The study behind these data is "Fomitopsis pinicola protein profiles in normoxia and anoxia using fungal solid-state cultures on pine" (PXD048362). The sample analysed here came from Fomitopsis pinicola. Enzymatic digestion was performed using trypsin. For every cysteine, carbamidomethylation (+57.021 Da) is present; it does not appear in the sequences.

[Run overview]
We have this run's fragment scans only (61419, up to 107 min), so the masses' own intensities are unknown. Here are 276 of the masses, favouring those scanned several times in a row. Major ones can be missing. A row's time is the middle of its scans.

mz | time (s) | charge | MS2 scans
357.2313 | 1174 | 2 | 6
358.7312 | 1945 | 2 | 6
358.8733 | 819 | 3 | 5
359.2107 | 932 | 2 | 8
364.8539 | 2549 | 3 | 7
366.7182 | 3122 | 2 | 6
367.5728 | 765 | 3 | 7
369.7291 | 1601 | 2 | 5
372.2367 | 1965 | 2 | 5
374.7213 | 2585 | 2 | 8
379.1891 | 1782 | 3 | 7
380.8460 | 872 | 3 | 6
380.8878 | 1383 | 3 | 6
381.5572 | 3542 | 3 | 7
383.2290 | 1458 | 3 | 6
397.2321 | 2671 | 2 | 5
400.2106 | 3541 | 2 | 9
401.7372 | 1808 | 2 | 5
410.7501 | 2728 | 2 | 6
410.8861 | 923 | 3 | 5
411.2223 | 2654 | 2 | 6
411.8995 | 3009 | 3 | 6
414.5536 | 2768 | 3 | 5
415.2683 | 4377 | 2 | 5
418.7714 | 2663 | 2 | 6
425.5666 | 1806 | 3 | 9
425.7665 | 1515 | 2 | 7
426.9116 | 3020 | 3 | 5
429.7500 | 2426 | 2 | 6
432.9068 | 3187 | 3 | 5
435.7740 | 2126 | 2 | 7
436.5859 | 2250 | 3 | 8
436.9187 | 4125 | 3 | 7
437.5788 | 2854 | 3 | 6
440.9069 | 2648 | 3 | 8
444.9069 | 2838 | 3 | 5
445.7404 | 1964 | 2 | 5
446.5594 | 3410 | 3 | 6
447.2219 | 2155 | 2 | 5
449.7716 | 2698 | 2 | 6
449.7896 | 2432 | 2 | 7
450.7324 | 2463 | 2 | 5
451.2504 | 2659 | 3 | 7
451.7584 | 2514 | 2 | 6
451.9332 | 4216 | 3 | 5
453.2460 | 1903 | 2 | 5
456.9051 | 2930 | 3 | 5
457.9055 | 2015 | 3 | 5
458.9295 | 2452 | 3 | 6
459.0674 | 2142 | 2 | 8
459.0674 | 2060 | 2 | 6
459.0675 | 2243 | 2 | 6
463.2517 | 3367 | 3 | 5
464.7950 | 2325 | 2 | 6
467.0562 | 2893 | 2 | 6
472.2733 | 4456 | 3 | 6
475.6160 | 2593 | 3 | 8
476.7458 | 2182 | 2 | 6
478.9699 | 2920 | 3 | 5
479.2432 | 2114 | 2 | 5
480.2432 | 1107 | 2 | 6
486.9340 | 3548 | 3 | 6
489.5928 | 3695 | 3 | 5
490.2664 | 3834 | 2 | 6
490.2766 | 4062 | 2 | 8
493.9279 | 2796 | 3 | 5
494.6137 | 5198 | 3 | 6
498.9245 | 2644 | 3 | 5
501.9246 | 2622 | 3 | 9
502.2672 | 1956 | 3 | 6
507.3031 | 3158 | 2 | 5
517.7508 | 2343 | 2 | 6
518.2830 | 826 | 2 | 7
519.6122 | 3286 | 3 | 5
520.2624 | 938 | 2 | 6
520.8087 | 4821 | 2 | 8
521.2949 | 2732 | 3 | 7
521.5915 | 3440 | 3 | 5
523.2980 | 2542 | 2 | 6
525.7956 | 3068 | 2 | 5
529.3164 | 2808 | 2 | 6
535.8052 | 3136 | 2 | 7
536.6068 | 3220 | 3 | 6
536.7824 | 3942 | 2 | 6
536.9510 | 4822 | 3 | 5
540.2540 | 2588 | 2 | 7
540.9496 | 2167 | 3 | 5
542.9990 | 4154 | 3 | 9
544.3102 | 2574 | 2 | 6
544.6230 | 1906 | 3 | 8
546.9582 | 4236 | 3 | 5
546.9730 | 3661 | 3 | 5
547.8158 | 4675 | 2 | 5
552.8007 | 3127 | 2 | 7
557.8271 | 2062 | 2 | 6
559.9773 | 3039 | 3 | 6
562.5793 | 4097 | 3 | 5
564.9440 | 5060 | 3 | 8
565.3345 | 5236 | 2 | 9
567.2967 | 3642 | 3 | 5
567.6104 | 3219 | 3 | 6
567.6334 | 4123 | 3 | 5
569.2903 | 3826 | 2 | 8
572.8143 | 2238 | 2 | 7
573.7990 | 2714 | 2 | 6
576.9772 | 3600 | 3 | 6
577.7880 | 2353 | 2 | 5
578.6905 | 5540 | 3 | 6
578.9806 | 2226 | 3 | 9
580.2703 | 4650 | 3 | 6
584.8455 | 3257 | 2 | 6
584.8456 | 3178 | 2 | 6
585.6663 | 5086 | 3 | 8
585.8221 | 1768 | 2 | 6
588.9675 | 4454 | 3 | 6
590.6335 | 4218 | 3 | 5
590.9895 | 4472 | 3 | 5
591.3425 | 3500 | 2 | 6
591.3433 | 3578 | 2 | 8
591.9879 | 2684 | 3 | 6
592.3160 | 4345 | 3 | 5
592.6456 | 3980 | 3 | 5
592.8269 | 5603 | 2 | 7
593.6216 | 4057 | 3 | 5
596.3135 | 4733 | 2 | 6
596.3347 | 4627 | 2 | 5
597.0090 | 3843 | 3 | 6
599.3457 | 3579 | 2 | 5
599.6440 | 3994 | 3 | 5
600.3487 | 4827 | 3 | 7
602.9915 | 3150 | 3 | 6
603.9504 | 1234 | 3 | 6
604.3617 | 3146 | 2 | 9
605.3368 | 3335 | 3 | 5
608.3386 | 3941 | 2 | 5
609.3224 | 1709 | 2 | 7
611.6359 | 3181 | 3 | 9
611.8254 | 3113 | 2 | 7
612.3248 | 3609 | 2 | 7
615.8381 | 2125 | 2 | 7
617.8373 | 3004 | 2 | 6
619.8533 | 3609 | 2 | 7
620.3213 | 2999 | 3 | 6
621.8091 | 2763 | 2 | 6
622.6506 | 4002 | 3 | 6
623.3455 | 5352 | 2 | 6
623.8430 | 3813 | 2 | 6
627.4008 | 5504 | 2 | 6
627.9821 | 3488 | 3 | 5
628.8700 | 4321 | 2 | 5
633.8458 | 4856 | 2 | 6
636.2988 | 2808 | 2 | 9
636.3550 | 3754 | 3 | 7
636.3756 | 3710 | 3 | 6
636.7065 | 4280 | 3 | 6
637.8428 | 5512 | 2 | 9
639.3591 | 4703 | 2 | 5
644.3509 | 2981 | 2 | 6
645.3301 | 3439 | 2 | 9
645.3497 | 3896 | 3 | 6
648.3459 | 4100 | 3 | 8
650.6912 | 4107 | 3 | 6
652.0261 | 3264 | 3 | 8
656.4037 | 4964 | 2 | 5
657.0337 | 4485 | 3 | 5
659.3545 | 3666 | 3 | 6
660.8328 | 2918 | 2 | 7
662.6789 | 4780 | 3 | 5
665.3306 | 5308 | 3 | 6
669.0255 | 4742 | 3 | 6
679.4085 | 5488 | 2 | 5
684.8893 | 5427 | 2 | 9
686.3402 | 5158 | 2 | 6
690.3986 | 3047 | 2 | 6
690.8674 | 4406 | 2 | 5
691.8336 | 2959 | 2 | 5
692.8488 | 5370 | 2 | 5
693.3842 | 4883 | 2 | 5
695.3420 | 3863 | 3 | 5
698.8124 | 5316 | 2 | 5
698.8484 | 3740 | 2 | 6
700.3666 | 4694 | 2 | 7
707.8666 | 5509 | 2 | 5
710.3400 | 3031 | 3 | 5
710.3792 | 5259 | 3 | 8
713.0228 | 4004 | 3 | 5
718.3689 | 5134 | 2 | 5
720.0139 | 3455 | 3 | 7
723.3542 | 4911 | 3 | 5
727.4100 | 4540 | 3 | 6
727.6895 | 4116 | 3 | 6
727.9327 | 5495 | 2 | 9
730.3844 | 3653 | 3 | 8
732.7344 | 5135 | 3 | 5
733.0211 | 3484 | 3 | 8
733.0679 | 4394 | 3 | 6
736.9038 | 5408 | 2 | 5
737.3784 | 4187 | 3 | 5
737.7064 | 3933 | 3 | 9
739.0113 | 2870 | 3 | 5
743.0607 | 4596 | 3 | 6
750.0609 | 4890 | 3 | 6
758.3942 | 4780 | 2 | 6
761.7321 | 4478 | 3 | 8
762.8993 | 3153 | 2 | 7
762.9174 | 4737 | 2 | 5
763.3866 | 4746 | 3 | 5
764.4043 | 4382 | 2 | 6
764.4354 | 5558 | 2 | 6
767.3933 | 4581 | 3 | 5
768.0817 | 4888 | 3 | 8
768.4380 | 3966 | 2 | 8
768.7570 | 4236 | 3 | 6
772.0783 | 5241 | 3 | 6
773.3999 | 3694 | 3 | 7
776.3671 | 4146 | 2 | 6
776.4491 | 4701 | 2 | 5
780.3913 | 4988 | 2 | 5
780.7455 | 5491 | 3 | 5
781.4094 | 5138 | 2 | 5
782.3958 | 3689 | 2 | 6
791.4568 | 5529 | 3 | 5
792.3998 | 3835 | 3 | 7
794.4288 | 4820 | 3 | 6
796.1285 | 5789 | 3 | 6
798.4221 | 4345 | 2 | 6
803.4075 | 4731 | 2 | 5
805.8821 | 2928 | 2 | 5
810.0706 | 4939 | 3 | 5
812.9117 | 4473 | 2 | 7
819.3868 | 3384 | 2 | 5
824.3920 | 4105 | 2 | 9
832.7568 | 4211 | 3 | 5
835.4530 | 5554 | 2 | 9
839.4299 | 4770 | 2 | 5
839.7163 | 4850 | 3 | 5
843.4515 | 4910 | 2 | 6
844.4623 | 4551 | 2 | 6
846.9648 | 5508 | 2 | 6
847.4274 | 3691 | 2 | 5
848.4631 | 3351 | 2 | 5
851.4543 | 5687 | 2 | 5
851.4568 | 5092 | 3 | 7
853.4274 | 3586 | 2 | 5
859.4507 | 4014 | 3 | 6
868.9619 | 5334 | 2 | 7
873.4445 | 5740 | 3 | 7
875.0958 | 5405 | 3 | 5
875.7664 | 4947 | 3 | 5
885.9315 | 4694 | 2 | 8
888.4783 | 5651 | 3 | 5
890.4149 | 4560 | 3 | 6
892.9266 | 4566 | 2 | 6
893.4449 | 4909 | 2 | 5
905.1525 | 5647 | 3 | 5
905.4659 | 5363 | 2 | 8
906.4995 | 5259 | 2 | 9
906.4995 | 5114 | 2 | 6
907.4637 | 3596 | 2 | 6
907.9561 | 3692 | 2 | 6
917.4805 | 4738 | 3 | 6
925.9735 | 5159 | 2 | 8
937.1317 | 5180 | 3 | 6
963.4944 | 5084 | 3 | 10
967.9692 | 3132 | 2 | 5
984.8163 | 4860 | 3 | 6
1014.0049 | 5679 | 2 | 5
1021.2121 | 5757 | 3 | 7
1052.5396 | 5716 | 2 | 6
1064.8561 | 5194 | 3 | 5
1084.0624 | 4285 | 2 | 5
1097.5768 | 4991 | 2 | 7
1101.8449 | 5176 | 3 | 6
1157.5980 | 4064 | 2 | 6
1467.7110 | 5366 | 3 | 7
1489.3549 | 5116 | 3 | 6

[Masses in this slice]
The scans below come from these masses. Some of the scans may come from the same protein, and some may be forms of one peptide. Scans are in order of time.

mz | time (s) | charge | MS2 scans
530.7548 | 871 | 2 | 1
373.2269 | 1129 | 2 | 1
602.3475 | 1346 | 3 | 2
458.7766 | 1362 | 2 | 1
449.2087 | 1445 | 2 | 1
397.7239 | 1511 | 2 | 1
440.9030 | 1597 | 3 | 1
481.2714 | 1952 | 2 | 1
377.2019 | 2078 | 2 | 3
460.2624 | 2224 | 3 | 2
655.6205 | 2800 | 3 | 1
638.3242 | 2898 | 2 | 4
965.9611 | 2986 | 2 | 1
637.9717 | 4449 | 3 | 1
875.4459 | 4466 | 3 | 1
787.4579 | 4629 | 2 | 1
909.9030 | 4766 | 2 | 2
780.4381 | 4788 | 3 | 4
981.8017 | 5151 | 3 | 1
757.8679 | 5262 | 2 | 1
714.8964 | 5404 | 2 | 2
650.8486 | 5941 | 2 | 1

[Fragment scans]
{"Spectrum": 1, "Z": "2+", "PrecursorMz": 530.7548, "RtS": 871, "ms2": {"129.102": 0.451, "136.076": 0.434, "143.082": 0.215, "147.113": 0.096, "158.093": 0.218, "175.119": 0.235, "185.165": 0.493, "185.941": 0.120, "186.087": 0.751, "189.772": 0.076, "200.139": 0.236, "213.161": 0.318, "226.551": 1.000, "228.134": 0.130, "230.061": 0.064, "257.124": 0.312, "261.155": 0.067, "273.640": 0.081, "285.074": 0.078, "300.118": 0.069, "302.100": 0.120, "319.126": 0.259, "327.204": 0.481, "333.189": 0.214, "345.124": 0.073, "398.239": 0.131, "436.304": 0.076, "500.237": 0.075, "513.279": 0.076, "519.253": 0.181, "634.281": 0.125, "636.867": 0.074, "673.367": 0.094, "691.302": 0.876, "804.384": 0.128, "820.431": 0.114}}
Interpretation: AANIGDADSAR
P(correct): 0.99
Protein: Chromatin-remodeling ATPase INO80 (FOMPIDRAFT_135415, S8EJ08, Fomitopsis schrenkii)
Assignments: {"143.082": "b2", "158.093": "y1-NH3", "175.119": "y1", "257.124": "b3", "302.100": "int. DAD", "333.189": "y3", "519.253": "y5", "634.281": "y6", "691.302": "y7", "804.384": "y8"}

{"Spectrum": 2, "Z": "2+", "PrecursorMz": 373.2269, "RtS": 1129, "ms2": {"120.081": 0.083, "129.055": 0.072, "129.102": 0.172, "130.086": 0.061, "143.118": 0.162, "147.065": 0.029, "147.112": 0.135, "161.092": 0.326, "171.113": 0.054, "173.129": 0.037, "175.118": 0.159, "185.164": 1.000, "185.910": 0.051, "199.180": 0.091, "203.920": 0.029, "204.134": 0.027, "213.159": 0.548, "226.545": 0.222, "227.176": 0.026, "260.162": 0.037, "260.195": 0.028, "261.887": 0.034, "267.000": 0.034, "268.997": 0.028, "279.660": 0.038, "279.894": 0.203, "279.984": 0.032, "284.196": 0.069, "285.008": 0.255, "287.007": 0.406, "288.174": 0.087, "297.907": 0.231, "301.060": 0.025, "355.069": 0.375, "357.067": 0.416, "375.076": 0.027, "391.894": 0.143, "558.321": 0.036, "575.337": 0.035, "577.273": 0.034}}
Interpretation: unknown

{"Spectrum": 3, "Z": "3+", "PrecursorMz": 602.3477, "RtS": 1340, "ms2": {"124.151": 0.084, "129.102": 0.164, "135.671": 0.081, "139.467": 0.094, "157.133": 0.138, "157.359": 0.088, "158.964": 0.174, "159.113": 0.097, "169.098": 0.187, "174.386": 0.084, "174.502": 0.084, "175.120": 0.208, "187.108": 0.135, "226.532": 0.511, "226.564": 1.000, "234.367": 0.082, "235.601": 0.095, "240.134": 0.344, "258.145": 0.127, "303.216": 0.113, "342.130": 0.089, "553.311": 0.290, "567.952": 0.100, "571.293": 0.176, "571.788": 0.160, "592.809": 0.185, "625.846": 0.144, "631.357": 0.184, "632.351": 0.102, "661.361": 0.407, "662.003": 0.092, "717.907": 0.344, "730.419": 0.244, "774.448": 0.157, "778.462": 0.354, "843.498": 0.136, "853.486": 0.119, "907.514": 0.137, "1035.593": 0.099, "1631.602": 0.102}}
Interpretation: VSAILASQKEPKPSPPR
P(correct): 0.99
Protein: Ribosomal eL28/Mak16 domain-containing protein (FOMPIDRAFT_1024274, S8E3R2, Fomitopsis schrenkii)
Assignments: {"159.113": "a2", "169.098": "b2-H2O", "175.120": "y1", "187.108": "b2", "240.134": "b3-H2O", "258.145": "b3", "553.311": "y5", "625.846": "y11(2+)", "661.361": "y12(2+)", "717.907": "y13(2+)", "774.448": "y14(2+)", "778.462": "y7", "853.486": "y16(2+)", "907.514": "y8", "1035.593": "y9"}

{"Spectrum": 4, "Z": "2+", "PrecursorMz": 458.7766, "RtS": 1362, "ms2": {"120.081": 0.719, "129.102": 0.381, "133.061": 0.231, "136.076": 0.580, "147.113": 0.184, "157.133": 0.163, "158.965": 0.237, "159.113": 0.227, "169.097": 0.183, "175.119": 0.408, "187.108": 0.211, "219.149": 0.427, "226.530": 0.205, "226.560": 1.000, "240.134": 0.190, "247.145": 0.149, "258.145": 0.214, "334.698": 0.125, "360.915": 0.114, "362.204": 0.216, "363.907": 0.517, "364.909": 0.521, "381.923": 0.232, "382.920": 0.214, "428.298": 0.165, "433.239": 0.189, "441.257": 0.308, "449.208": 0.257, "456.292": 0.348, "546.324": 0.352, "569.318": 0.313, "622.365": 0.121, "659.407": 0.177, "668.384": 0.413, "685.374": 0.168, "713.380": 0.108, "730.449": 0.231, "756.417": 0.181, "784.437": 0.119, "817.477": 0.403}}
Relative to scan 3, this peptide measures about 888.48 Da lighter. The peaks in common include scan 3's b2 and b3. Moved by the same mass: scan 3's y9 to 147.113 (y1 here).
Interpretation: VSAILASQK
P(correct): 0.99
Protein: Ribosomal eL28/Mak16 domain-containing protein (FOMPIDRAFT_1024274, S8E3R2, Fomitopsis schrenkii)
Assignments: {"129.102": "y1-H2O", "147.113": "y1", "159.113": "a2", "169.097": "b2-H2O", "187.108": "b2", "240.134": "b3-H2O", "258.145": "b3", "362.204": "y3", "433.239": "y4", "546.324": "y5", "659.407": "y6", "730.449": "y7", "817.477": "y8"}

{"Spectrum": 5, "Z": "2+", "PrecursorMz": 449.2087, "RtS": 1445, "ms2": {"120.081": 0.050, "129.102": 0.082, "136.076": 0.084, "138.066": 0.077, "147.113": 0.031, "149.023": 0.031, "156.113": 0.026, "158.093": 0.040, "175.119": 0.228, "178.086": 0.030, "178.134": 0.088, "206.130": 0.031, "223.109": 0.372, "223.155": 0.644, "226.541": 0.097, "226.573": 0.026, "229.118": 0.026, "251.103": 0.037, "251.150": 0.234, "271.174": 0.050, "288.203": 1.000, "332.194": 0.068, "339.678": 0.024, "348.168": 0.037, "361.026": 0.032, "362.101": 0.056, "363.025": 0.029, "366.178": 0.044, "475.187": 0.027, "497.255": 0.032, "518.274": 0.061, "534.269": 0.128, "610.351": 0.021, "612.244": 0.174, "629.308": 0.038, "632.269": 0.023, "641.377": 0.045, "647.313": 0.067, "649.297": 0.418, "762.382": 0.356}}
Interpretation: SYEWGQK
P(correct): 0.95
Protein: Ribosomal protein L37 (DAEQUDRAFT_725002, A0A165RJV8, Daedalea quercina)
Assignments: {"129.102": "y1-H2O", "136.076": "Y immonium", "147.113": "y1", "223.109": "a2", "251.103": "b2", "332.194": "y3", "518.274": "y4", "629.308": "y5-H2O", "647.313": "y5"}

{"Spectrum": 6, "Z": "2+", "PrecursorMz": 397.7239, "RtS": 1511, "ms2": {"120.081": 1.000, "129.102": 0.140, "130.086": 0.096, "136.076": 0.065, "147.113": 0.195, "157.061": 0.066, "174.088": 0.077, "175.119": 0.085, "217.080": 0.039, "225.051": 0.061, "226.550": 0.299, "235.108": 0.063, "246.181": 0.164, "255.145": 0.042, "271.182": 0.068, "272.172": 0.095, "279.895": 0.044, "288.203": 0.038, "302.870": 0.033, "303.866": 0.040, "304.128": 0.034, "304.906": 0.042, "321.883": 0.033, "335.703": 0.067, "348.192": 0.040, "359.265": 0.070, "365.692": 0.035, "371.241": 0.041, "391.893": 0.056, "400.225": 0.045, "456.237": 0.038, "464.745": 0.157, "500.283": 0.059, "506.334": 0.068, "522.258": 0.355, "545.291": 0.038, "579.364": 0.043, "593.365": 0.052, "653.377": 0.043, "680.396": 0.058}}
Interpretation: NSSFIVK
P(correct): 0.99
Protein: Ribosomal eL28/Mak16 domain-containing protein (FOMPIDRAFT_1024274, S8E3R2, Fomitopsis schrenkii)
Assignments: {"120.081": "F immonium", "129.102": "y1-H2O", "130.086": "y1-NH3", "147.113": "y1", "174.088": "a2", "235.108": "int. SF", "246.181": "y2", "348.192": "int. SFI", "359.265": "y3", "506.334": "y4", "593.365": "y5", "680.396": "y6"}

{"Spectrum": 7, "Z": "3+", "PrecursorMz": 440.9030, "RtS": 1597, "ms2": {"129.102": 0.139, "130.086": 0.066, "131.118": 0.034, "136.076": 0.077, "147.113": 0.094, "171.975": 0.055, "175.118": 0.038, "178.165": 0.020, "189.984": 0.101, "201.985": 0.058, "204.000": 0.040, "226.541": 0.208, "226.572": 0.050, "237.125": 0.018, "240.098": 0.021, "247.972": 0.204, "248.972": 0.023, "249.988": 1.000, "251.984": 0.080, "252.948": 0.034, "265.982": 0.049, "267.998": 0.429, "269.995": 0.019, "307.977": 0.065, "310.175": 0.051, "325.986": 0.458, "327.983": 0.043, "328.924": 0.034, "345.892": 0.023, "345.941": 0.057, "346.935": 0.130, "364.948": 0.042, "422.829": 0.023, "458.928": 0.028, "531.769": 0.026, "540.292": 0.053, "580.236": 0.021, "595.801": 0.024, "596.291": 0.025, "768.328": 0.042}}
Interpretation: no confident match

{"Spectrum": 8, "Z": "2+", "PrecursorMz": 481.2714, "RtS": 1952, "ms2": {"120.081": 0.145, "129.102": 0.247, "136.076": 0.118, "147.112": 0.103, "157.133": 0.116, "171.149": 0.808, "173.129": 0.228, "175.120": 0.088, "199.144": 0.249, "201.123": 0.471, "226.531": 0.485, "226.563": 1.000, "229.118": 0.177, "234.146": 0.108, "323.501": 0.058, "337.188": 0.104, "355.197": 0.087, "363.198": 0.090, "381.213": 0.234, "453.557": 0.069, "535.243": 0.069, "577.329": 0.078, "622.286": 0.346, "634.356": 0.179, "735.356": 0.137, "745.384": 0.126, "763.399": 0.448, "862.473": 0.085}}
Interpretation: VVEGPVFSK
P(correct): 0.99
Protein: Ribosomal eL28/Mak16 domain-containing protein (FOMPIDRAFT_1024274, S8E3R2, Fomitopsis schrenkii)
Assignments: {"120.081": "F immonium", "129.102": "y1-H2O", "147.112": "y1", "171.149": "a2", "199.144": "b2", "201.123": "int. VE-CO", "229.118": "int. VE", "234.146": "y2", "363.198": "y3-H2O", "381.213": "y3", "577.329": "y5", "634.356": "y6", "745.384": "y7-H2O", "763.399": "y7", "862.473": "y8"}

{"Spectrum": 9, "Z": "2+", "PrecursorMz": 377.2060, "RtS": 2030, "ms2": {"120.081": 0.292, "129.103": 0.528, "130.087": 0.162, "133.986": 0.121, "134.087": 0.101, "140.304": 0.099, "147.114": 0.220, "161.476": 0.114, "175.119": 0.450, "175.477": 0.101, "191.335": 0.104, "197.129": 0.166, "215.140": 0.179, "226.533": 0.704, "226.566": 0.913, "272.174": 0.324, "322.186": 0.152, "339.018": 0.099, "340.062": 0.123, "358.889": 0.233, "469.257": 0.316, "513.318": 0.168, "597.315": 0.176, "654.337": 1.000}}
Interpretation: none found

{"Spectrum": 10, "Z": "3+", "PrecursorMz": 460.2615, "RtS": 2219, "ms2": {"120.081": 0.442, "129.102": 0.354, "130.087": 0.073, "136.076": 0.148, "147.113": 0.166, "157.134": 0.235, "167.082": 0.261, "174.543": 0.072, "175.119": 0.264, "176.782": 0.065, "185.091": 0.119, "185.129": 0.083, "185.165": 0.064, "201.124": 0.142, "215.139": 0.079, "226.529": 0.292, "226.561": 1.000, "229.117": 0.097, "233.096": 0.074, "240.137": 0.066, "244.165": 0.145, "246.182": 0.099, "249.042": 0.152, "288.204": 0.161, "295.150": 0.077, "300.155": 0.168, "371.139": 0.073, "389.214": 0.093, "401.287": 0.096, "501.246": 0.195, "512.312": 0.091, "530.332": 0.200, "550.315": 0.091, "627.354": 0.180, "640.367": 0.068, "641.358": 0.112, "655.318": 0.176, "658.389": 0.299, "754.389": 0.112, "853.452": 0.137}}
Interpretation: IADLIVVHEKQN
P(correct): 0.90
Protein: NAD-binding protein (FOMPIDRAFT_46859, S8DXV1, Fomitopsis schrenkii)
Assignments: {"157.134": "a2", "185.129": "b2", "300.155": "b3", "389.214": "y3", "655.318": "y5", "754.389": "y6", "853.452": "y7"}

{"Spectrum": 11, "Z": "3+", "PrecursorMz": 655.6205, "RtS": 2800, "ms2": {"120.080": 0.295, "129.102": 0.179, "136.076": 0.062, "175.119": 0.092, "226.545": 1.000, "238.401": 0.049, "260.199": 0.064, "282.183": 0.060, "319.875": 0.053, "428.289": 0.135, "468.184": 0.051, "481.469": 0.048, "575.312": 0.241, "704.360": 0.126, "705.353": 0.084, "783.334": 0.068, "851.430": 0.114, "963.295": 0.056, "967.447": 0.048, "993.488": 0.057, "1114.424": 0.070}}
Interpretation: NSHESVEESDFESAIER
P(correct): 0.90
Protein: AAA+ ATPase domain-containing protein (FOMPIDRAFT_1022122, S8EIB8, Fomitopsis schrenkii)
Assignments: {"120.080": "F immonium", "175.119": "y1", "468.184": "b4", "575.312": "y5", "704.360": "y6", "783.334": "b7", "851.430": "y7", "1114.424": "b10"}

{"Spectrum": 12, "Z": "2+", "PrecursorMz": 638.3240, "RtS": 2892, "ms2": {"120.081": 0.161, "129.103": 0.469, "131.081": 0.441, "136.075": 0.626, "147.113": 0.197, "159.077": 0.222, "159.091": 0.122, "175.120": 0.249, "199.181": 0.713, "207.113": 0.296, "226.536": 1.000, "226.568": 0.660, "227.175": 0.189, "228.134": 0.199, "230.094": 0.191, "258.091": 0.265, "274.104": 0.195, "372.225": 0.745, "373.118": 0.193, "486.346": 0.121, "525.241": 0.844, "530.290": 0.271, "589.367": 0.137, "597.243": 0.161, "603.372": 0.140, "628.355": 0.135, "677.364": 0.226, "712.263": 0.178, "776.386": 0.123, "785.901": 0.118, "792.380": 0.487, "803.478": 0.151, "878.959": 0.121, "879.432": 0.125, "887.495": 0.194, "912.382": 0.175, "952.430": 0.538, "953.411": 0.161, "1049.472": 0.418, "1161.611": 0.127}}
Interpretation: IIPCDFGTPGAK
P(correct): 0.99
Protein: NAD-binding protein (FOMPIDRAFT_45214, S8E8I8, Fomitopsis schrenkii)
Assignments: {"120.081": "F immonium", "129.103": "y1-H2O", "147.113": "y1", "199.181": "a2", "227.175": "b2", "372.225": "y4", "373.118": "int. PCD", "525.241": "y10(2+)", "530.290": "y6", "677.364": "y7", "792.380": "y8", "952.430": "y9", "1049.472": "y10"}

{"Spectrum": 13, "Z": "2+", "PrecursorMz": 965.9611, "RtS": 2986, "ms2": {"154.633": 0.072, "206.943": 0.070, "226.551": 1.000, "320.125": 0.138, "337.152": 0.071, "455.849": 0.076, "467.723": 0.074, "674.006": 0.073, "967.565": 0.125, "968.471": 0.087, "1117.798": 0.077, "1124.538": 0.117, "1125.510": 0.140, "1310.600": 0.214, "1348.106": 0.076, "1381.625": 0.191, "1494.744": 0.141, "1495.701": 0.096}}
Interpretation: YSSVLAGEGVQDTYSAQR
P(correct): 0.60
Protein: NAD-binding protein (FOMPIDRAFT_46859, S8DXV1, Fomitopsis schrenkii), if the peptide is right
Assignments: {"320.125": "b3-H2O", "1124.538": "y10", "1310.600": "y12", "1381.625": "y13", "1494.744": "y14"}

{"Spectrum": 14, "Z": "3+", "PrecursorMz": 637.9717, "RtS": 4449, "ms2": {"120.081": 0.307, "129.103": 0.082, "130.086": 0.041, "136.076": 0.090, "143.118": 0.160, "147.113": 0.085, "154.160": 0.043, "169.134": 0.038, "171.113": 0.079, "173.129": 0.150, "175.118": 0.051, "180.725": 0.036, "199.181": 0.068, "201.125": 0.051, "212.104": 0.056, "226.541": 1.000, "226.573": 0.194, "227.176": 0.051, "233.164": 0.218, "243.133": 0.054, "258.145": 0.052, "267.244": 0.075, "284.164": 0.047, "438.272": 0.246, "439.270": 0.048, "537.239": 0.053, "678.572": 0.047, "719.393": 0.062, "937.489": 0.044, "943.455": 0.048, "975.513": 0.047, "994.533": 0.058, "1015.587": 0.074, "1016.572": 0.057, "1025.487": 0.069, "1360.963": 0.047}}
Interpretation: GISLQDCLDEFTKEEK
P(correct): 0.80
Protein: ubiquitinyl hydrolase 1 (FOMPIDRAFT_72574, S8E7A4, Fomitopsis schrenkii), if the peptide is right
Assignments: {"120.081": "F immonium", "129.103": "y1-H2O", "130.086": "y1-NH3", "143.118": "a2", "147.113": "y1", "171.113": "b2", "258.145": "b3", "1025.487": "y8"}

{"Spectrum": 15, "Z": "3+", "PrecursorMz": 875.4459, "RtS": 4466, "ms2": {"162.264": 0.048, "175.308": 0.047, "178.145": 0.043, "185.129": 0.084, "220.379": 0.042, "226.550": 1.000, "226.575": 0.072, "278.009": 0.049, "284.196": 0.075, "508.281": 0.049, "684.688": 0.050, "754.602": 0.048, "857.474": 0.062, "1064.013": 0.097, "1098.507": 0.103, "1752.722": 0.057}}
Interpretation: LAVLTPGFSGADIANVCNEGALHAAR
P(correct): 0.60
Protein: AAA+ ATPase domain-containing protein (FOMPIDRAFT_1022122, S8EIB8, Fomitopsis schrenkii), if the peptide is right
Assignments: {"185.129": "b2", "284.196": "b3", "1064.013": "y21(2+)", "1098.507": "y10"}

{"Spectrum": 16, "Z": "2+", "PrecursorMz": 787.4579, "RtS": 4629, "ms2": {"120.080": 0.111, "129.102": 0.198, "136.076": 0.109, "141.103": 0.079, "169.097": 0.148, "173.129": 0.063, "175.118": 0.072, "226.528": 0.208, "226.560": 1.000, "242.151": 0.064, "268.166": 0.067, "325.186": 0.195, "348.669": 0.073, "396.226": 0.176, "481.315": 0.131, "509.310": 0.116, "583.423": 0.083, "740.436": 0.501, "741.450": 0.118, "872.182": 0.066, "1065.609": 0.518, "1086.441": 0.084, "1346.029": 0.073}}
Interpretation: APVGALPLDPVGLAQR
P(correct): 0.90
Protein: Tyrosine specific protein phosphatases domain-containing protein (FOMPIDRAFT_1111607, S8EMC1, Fomitopsis schrenkii)
Assignments: {"141.103": "a2", "169.097": "b2", "175.118": "y1", "242.151": "int. GAL", "268.166": "b3", "325.186": "b4", "396.226": "b5", "481.315": "a6", "509.310": "b6", "740.436": "y7", "1065.609": "y10"}

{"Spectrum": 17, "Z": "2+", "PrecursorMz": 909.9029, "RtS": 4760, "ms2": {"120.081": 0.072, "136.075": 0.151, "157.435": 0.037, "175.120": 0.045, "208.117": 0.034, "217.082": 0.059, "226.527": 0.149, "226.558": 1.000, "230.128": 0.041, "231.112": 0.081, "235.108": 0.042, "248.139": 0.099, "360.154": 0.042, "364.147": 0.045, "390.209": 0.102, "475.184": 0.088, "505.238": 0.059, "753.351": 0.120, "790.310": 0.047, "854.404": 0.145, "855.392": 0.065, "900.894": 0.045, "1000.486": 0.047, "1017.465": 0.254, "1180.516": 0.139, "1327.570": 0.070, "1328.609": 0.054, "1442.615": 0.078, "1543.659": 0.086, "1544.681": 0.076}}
Interpretation: QFTDFYYTTFDTNR
P(correct): 0.99
Protein: Nuclear transport factor 2 (FOMPIDRAFT_1024593, S8FAE3, Fomitopsis schrenkii)
Assignments: {"120.081": "F immonium", "136.075": "Y immonium", "175.120": "y1", "217.082": "int. TD", "248.139": "a2", "360.154": "b3-NH3", "364.147": "int. FTD", "390.209": "y3", "475.184": "b4-NH3", "505.238": "y4", "753.351": "y6", "854.404": "y7", "900.894": "prec-H2O(2+)", "1017.465": "y8", "1180.516": "y9", "1327.570": "y10", "1442.615": "y11", "1543.659": "y12"}

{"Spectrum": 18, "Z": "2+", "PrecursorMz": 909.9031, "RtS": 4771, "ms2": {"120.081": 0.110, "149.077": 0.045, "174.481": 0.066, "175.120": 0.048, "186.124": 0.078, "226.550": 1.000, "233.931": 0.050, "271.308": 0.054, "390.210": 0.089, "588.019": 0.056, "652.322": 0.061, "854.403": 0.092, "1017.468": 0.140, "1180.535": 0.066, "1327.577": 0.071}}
The same precursor as scan 17 and at about the same time. The peaks in common include that scan's y1, y3, y7, y8, y9 and y10.
Interpretation: QFTDFYYTTFDTNR
P(correct): 0.90
Protein: Nuclear transport factor 2 (FOMPIDRAFT_1024593, S8FAE3, Fomitopsis schrenkii)
Assignments: {"120.081": "F immonium", "175.120": "y1", "390.210": "y3", "854.403": "y7", "1017.468": "y8", "1180.535": "y9", "1327.577": "y10"}

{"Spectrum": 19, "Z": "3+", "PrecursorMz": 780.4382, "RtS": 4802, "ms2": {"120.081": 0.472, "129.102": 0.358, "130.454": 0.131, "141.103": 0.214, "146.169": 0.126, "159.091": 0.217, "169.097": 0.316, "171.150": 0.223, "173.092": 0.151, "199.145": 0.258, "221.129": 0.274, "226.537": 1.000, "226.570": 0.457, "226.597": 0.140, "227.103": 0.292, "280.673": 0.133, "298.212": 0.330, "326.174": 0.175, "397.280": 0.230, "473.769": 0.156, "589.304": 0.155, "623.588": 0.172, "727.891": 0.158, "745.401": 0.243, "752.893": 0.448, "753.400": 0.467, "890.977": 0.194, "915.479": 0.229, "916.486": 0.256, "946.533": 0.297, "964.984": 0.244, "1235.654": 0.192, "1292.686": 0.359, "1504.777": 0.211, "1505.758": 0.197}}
Interpretation: LLVALKAGSLPEEGESLVMGAVR
P(correct): 0.35
Protein: p-loop containing nucleoside triphosphate hydrolase protein (DAEQUDRAFT_757251, A0A165Q5X4, Daedalea quercina), if the peptide is right
Assignments: {"397.280": "b4", "915.479": "y18(2+)"}

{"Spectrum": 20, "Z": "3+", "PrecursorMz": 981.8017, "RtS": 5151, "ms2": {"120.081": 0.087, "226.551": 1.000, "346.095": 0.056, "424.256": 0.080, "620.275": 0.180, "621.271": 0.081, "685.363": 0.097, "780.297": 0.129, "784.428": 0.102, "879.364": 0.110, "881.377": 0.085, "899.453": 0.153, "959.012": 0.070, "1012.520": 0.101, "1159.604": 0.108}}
Interpretation: RNDSVIVDLFQGQYQSTLVCPECSK
P(correct): 0.90
Protein: ubiquitinyl hydrolase 1 (FOMPIDRAFT_72574, S8E7A4, Fomitopsis schrenkii)
Assignments: {"120.081": "F immonium", "685.363": "b6", "780.297": "y6", "784.428": "b7", "879.364": "y7", "899.453": "b8", "1159.604": "b10"}

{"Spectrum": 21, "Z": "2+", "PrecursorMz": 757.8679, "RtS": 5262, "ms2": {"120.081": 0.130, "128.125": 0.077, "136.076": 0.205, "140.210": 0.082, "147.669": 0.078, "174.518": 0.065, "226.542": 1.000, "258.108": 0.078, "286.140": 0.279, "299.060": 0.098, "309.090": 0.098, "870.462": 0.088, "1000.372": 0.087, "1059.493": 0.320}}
Interpretation: ADVVAPFSFSDFGR
P(correct): 0.60
Protein: Chromatin-remodeling ATPase INO80 (FOMPIDRAFT_135415, S8EJ08, Fomitopsis schrenkii), if the peptide is right
Assignments: {"120.081": "F immonium", "286.140": "b3", "1059.493": "y9"}

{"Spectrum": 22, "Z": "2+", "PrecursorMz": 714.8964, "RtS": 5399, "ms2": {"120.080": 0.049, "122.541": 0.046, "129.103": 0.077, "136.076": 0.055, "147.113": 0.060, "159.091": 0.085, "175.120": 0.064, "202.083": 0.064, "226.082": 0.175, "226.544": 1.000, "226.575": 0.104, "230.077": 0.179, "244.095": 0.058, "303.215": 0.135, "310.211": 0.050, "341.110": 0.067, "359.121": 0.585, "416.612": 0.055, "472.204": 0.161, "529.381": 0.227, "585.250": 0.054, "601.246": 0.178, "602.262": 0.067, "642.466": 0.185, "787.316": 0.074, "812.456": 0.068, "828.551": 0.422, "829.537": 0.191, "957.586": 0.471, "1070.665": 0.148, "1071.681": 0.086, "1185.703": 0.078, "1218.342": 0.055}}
Interpretation: (ac)-SNDLEWLLIRK
P(correct): 0.95
Also possible: (ac)-SNDLEWLLLRK [0.05]
Protein: Ribosomal eL28/Mak16 domain-containing protein (FOMPIDRAFT_1024274, S8E3R2, Fomitopsis schrenkii)
Assignments under the best match: {"129.103": "y1-H2O", "147.113": "y1", "159.091": "W immonium", "202.083": "int. ND-CO", "226.082": "b2-H2O", "230.077": "int. ND", "244.095": "b2", "303.215": "y2", "341.110": "b3-H2O", "359.121": "b3", "472.204": "b4", "529.381": "y4", "601.246": "b5", "642.466": "y5", "787.316": "b6", "828.551": "y6", "957.586": "y7", "1070.665": "y8", "1185.703": "y9"}

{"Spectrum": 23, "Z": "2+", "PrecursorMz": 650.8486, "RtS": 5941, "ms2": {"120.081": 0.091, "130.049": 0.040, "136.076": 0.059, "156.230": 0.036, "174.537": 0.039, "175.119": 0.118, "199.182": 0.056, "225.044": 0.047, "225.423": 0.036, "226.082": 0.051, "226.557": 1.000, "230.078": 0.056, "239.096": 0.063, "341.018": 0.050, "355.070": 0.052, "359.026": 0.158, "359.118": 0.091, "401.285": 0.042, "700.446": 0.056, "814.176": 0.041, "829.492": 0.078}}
Compared with scan 22, the neutral mass is about 128.10 Da lighter. Recurring here: scan 22's b3. Moved by the same mass: scan 22's y2 to 175.119 (y1 here), y4 to 401.285 (y3 here), y6 to 700.446 (y5 here), y7 to 829.492 (y6 here).
Interpretation: (ac)-SNDLEWLLIR
P(correct): 0.95
Also possible: (ac)-SNDLEWLLLR [0.05]
Protein: Ribosomal eL28/Mak16 domain-containing protein (FOMPIDRAFT_1024274, S8E3R2, Fomitopsis schrenkii)
Assignments under the best match: {"130.049": "b1", "175.119": "y1", "226.082": "b2-H2O", "359.118": "b3", "401.285": "y3", "700.446": "y5", "829.492": "y6"}

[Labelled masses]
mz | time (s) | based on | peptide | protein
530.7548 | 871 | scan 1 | AANIGDADSAR | Chromatin-remodeling ATPase INO80 (S8EJ08)
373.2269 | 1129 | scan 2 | unknown | -
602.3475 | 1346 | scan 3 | VSAILASQKEPKPSPPR | Ribosomal eL28/Mak16 domain-containing protein (S8E3R2)
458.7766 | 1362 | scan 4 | VSAILASQK | Ribosomal eL28/Mak16 domain-containing protein (S8E3R2)
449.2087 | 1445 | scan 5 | SYEWGQK | Ribosomal protein L37 (A0A165RJV8)
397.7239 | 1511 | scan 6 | NSSFIVK | Ribosomal eL28/Mak16 domain-containing protein (S8E3R2)
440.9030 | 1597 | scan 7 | unknown | -
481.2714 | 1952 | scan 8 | VVEGPVFSK | Ribosomal eL28/Mak16 domain-containing protein (S8E3R2)
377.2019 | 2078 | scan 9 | unknown | -
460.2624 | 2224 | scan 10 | IADLIVVHEKQN | NAD-binding protein (S8DXV1)
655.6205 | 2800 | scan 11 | NSHESVEESDFESAIER | AAA+ ATPase domain-containing protein (S8EIB8)
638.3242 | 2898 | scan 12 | IIPCDFGTPGAK | NAD-binding protein (S8E8I8)
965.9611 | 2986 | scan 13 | YSSVLAGEGVQDTYSAQR (uncertain) | NAD-binding protein (S8DXV1), if the peptide is right
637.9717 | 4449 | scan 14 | GISLQDCLDEFTKEEK (uncertain) | ubiquitinyl hydrolase 1 (S8E7A4), if the peptide is right
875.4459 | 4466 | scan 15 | LAVLTPGFSGADIANVCNEGALHAAR (uncertain) | AAA+ ATPase domain-containing protein (S8EIB8), if the peptide is right
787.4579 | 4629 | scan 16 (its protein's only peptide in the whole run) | APVGALPLDPVGLAQR | Tyrosine specific protein phosphatases domain-containing protein (S8EMC1) (rests on one peptide)
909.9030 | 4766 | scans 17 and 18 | QFTDFYYTTFDTNR | Nuclear transport factor 2 (S8FAE3)
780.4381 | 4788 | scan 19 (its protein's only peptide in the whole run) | LLVALKAGSLPEEGESLVMGAVR (only a guess) | p-loop containing nucleoside triphosphate hydrolase protein (A0A165Q5X4), if the peptide is right (rests on one peptide)
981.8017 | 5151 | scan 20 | RNDSVIVDLFQGQYQSTLVCPECSK | ubiquitinyl hydrolase 1 (S8E7A4)
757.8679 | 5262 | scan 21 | ADVVAPFSFSDFGR (uncertain) | Chromatin-remodeling ATPase INO80 (S8EJ08), if the peptide is right
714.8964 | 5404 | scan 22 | (ac)-SNDLEWLLIRK | Ribosomal eL28/Mak16 domain-containing protein (S8E3R2)
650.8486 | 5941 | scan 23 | (ac)-SNDLEWLLIR | Ribosomal eL28/Mak16 domain-containing protein (S8E3R2)

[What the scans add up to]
- Scans 3, 4, 6, 8, 22 and 23: 6 peptides of Ribosomal eL28/Mak16 domain-containing protein (FOMPIDRAFT_1024274, S8E3R2, Fomitopsis schrenkii). These scans cover residues 2-19, 21-29 and 116-132 of its 144 residues.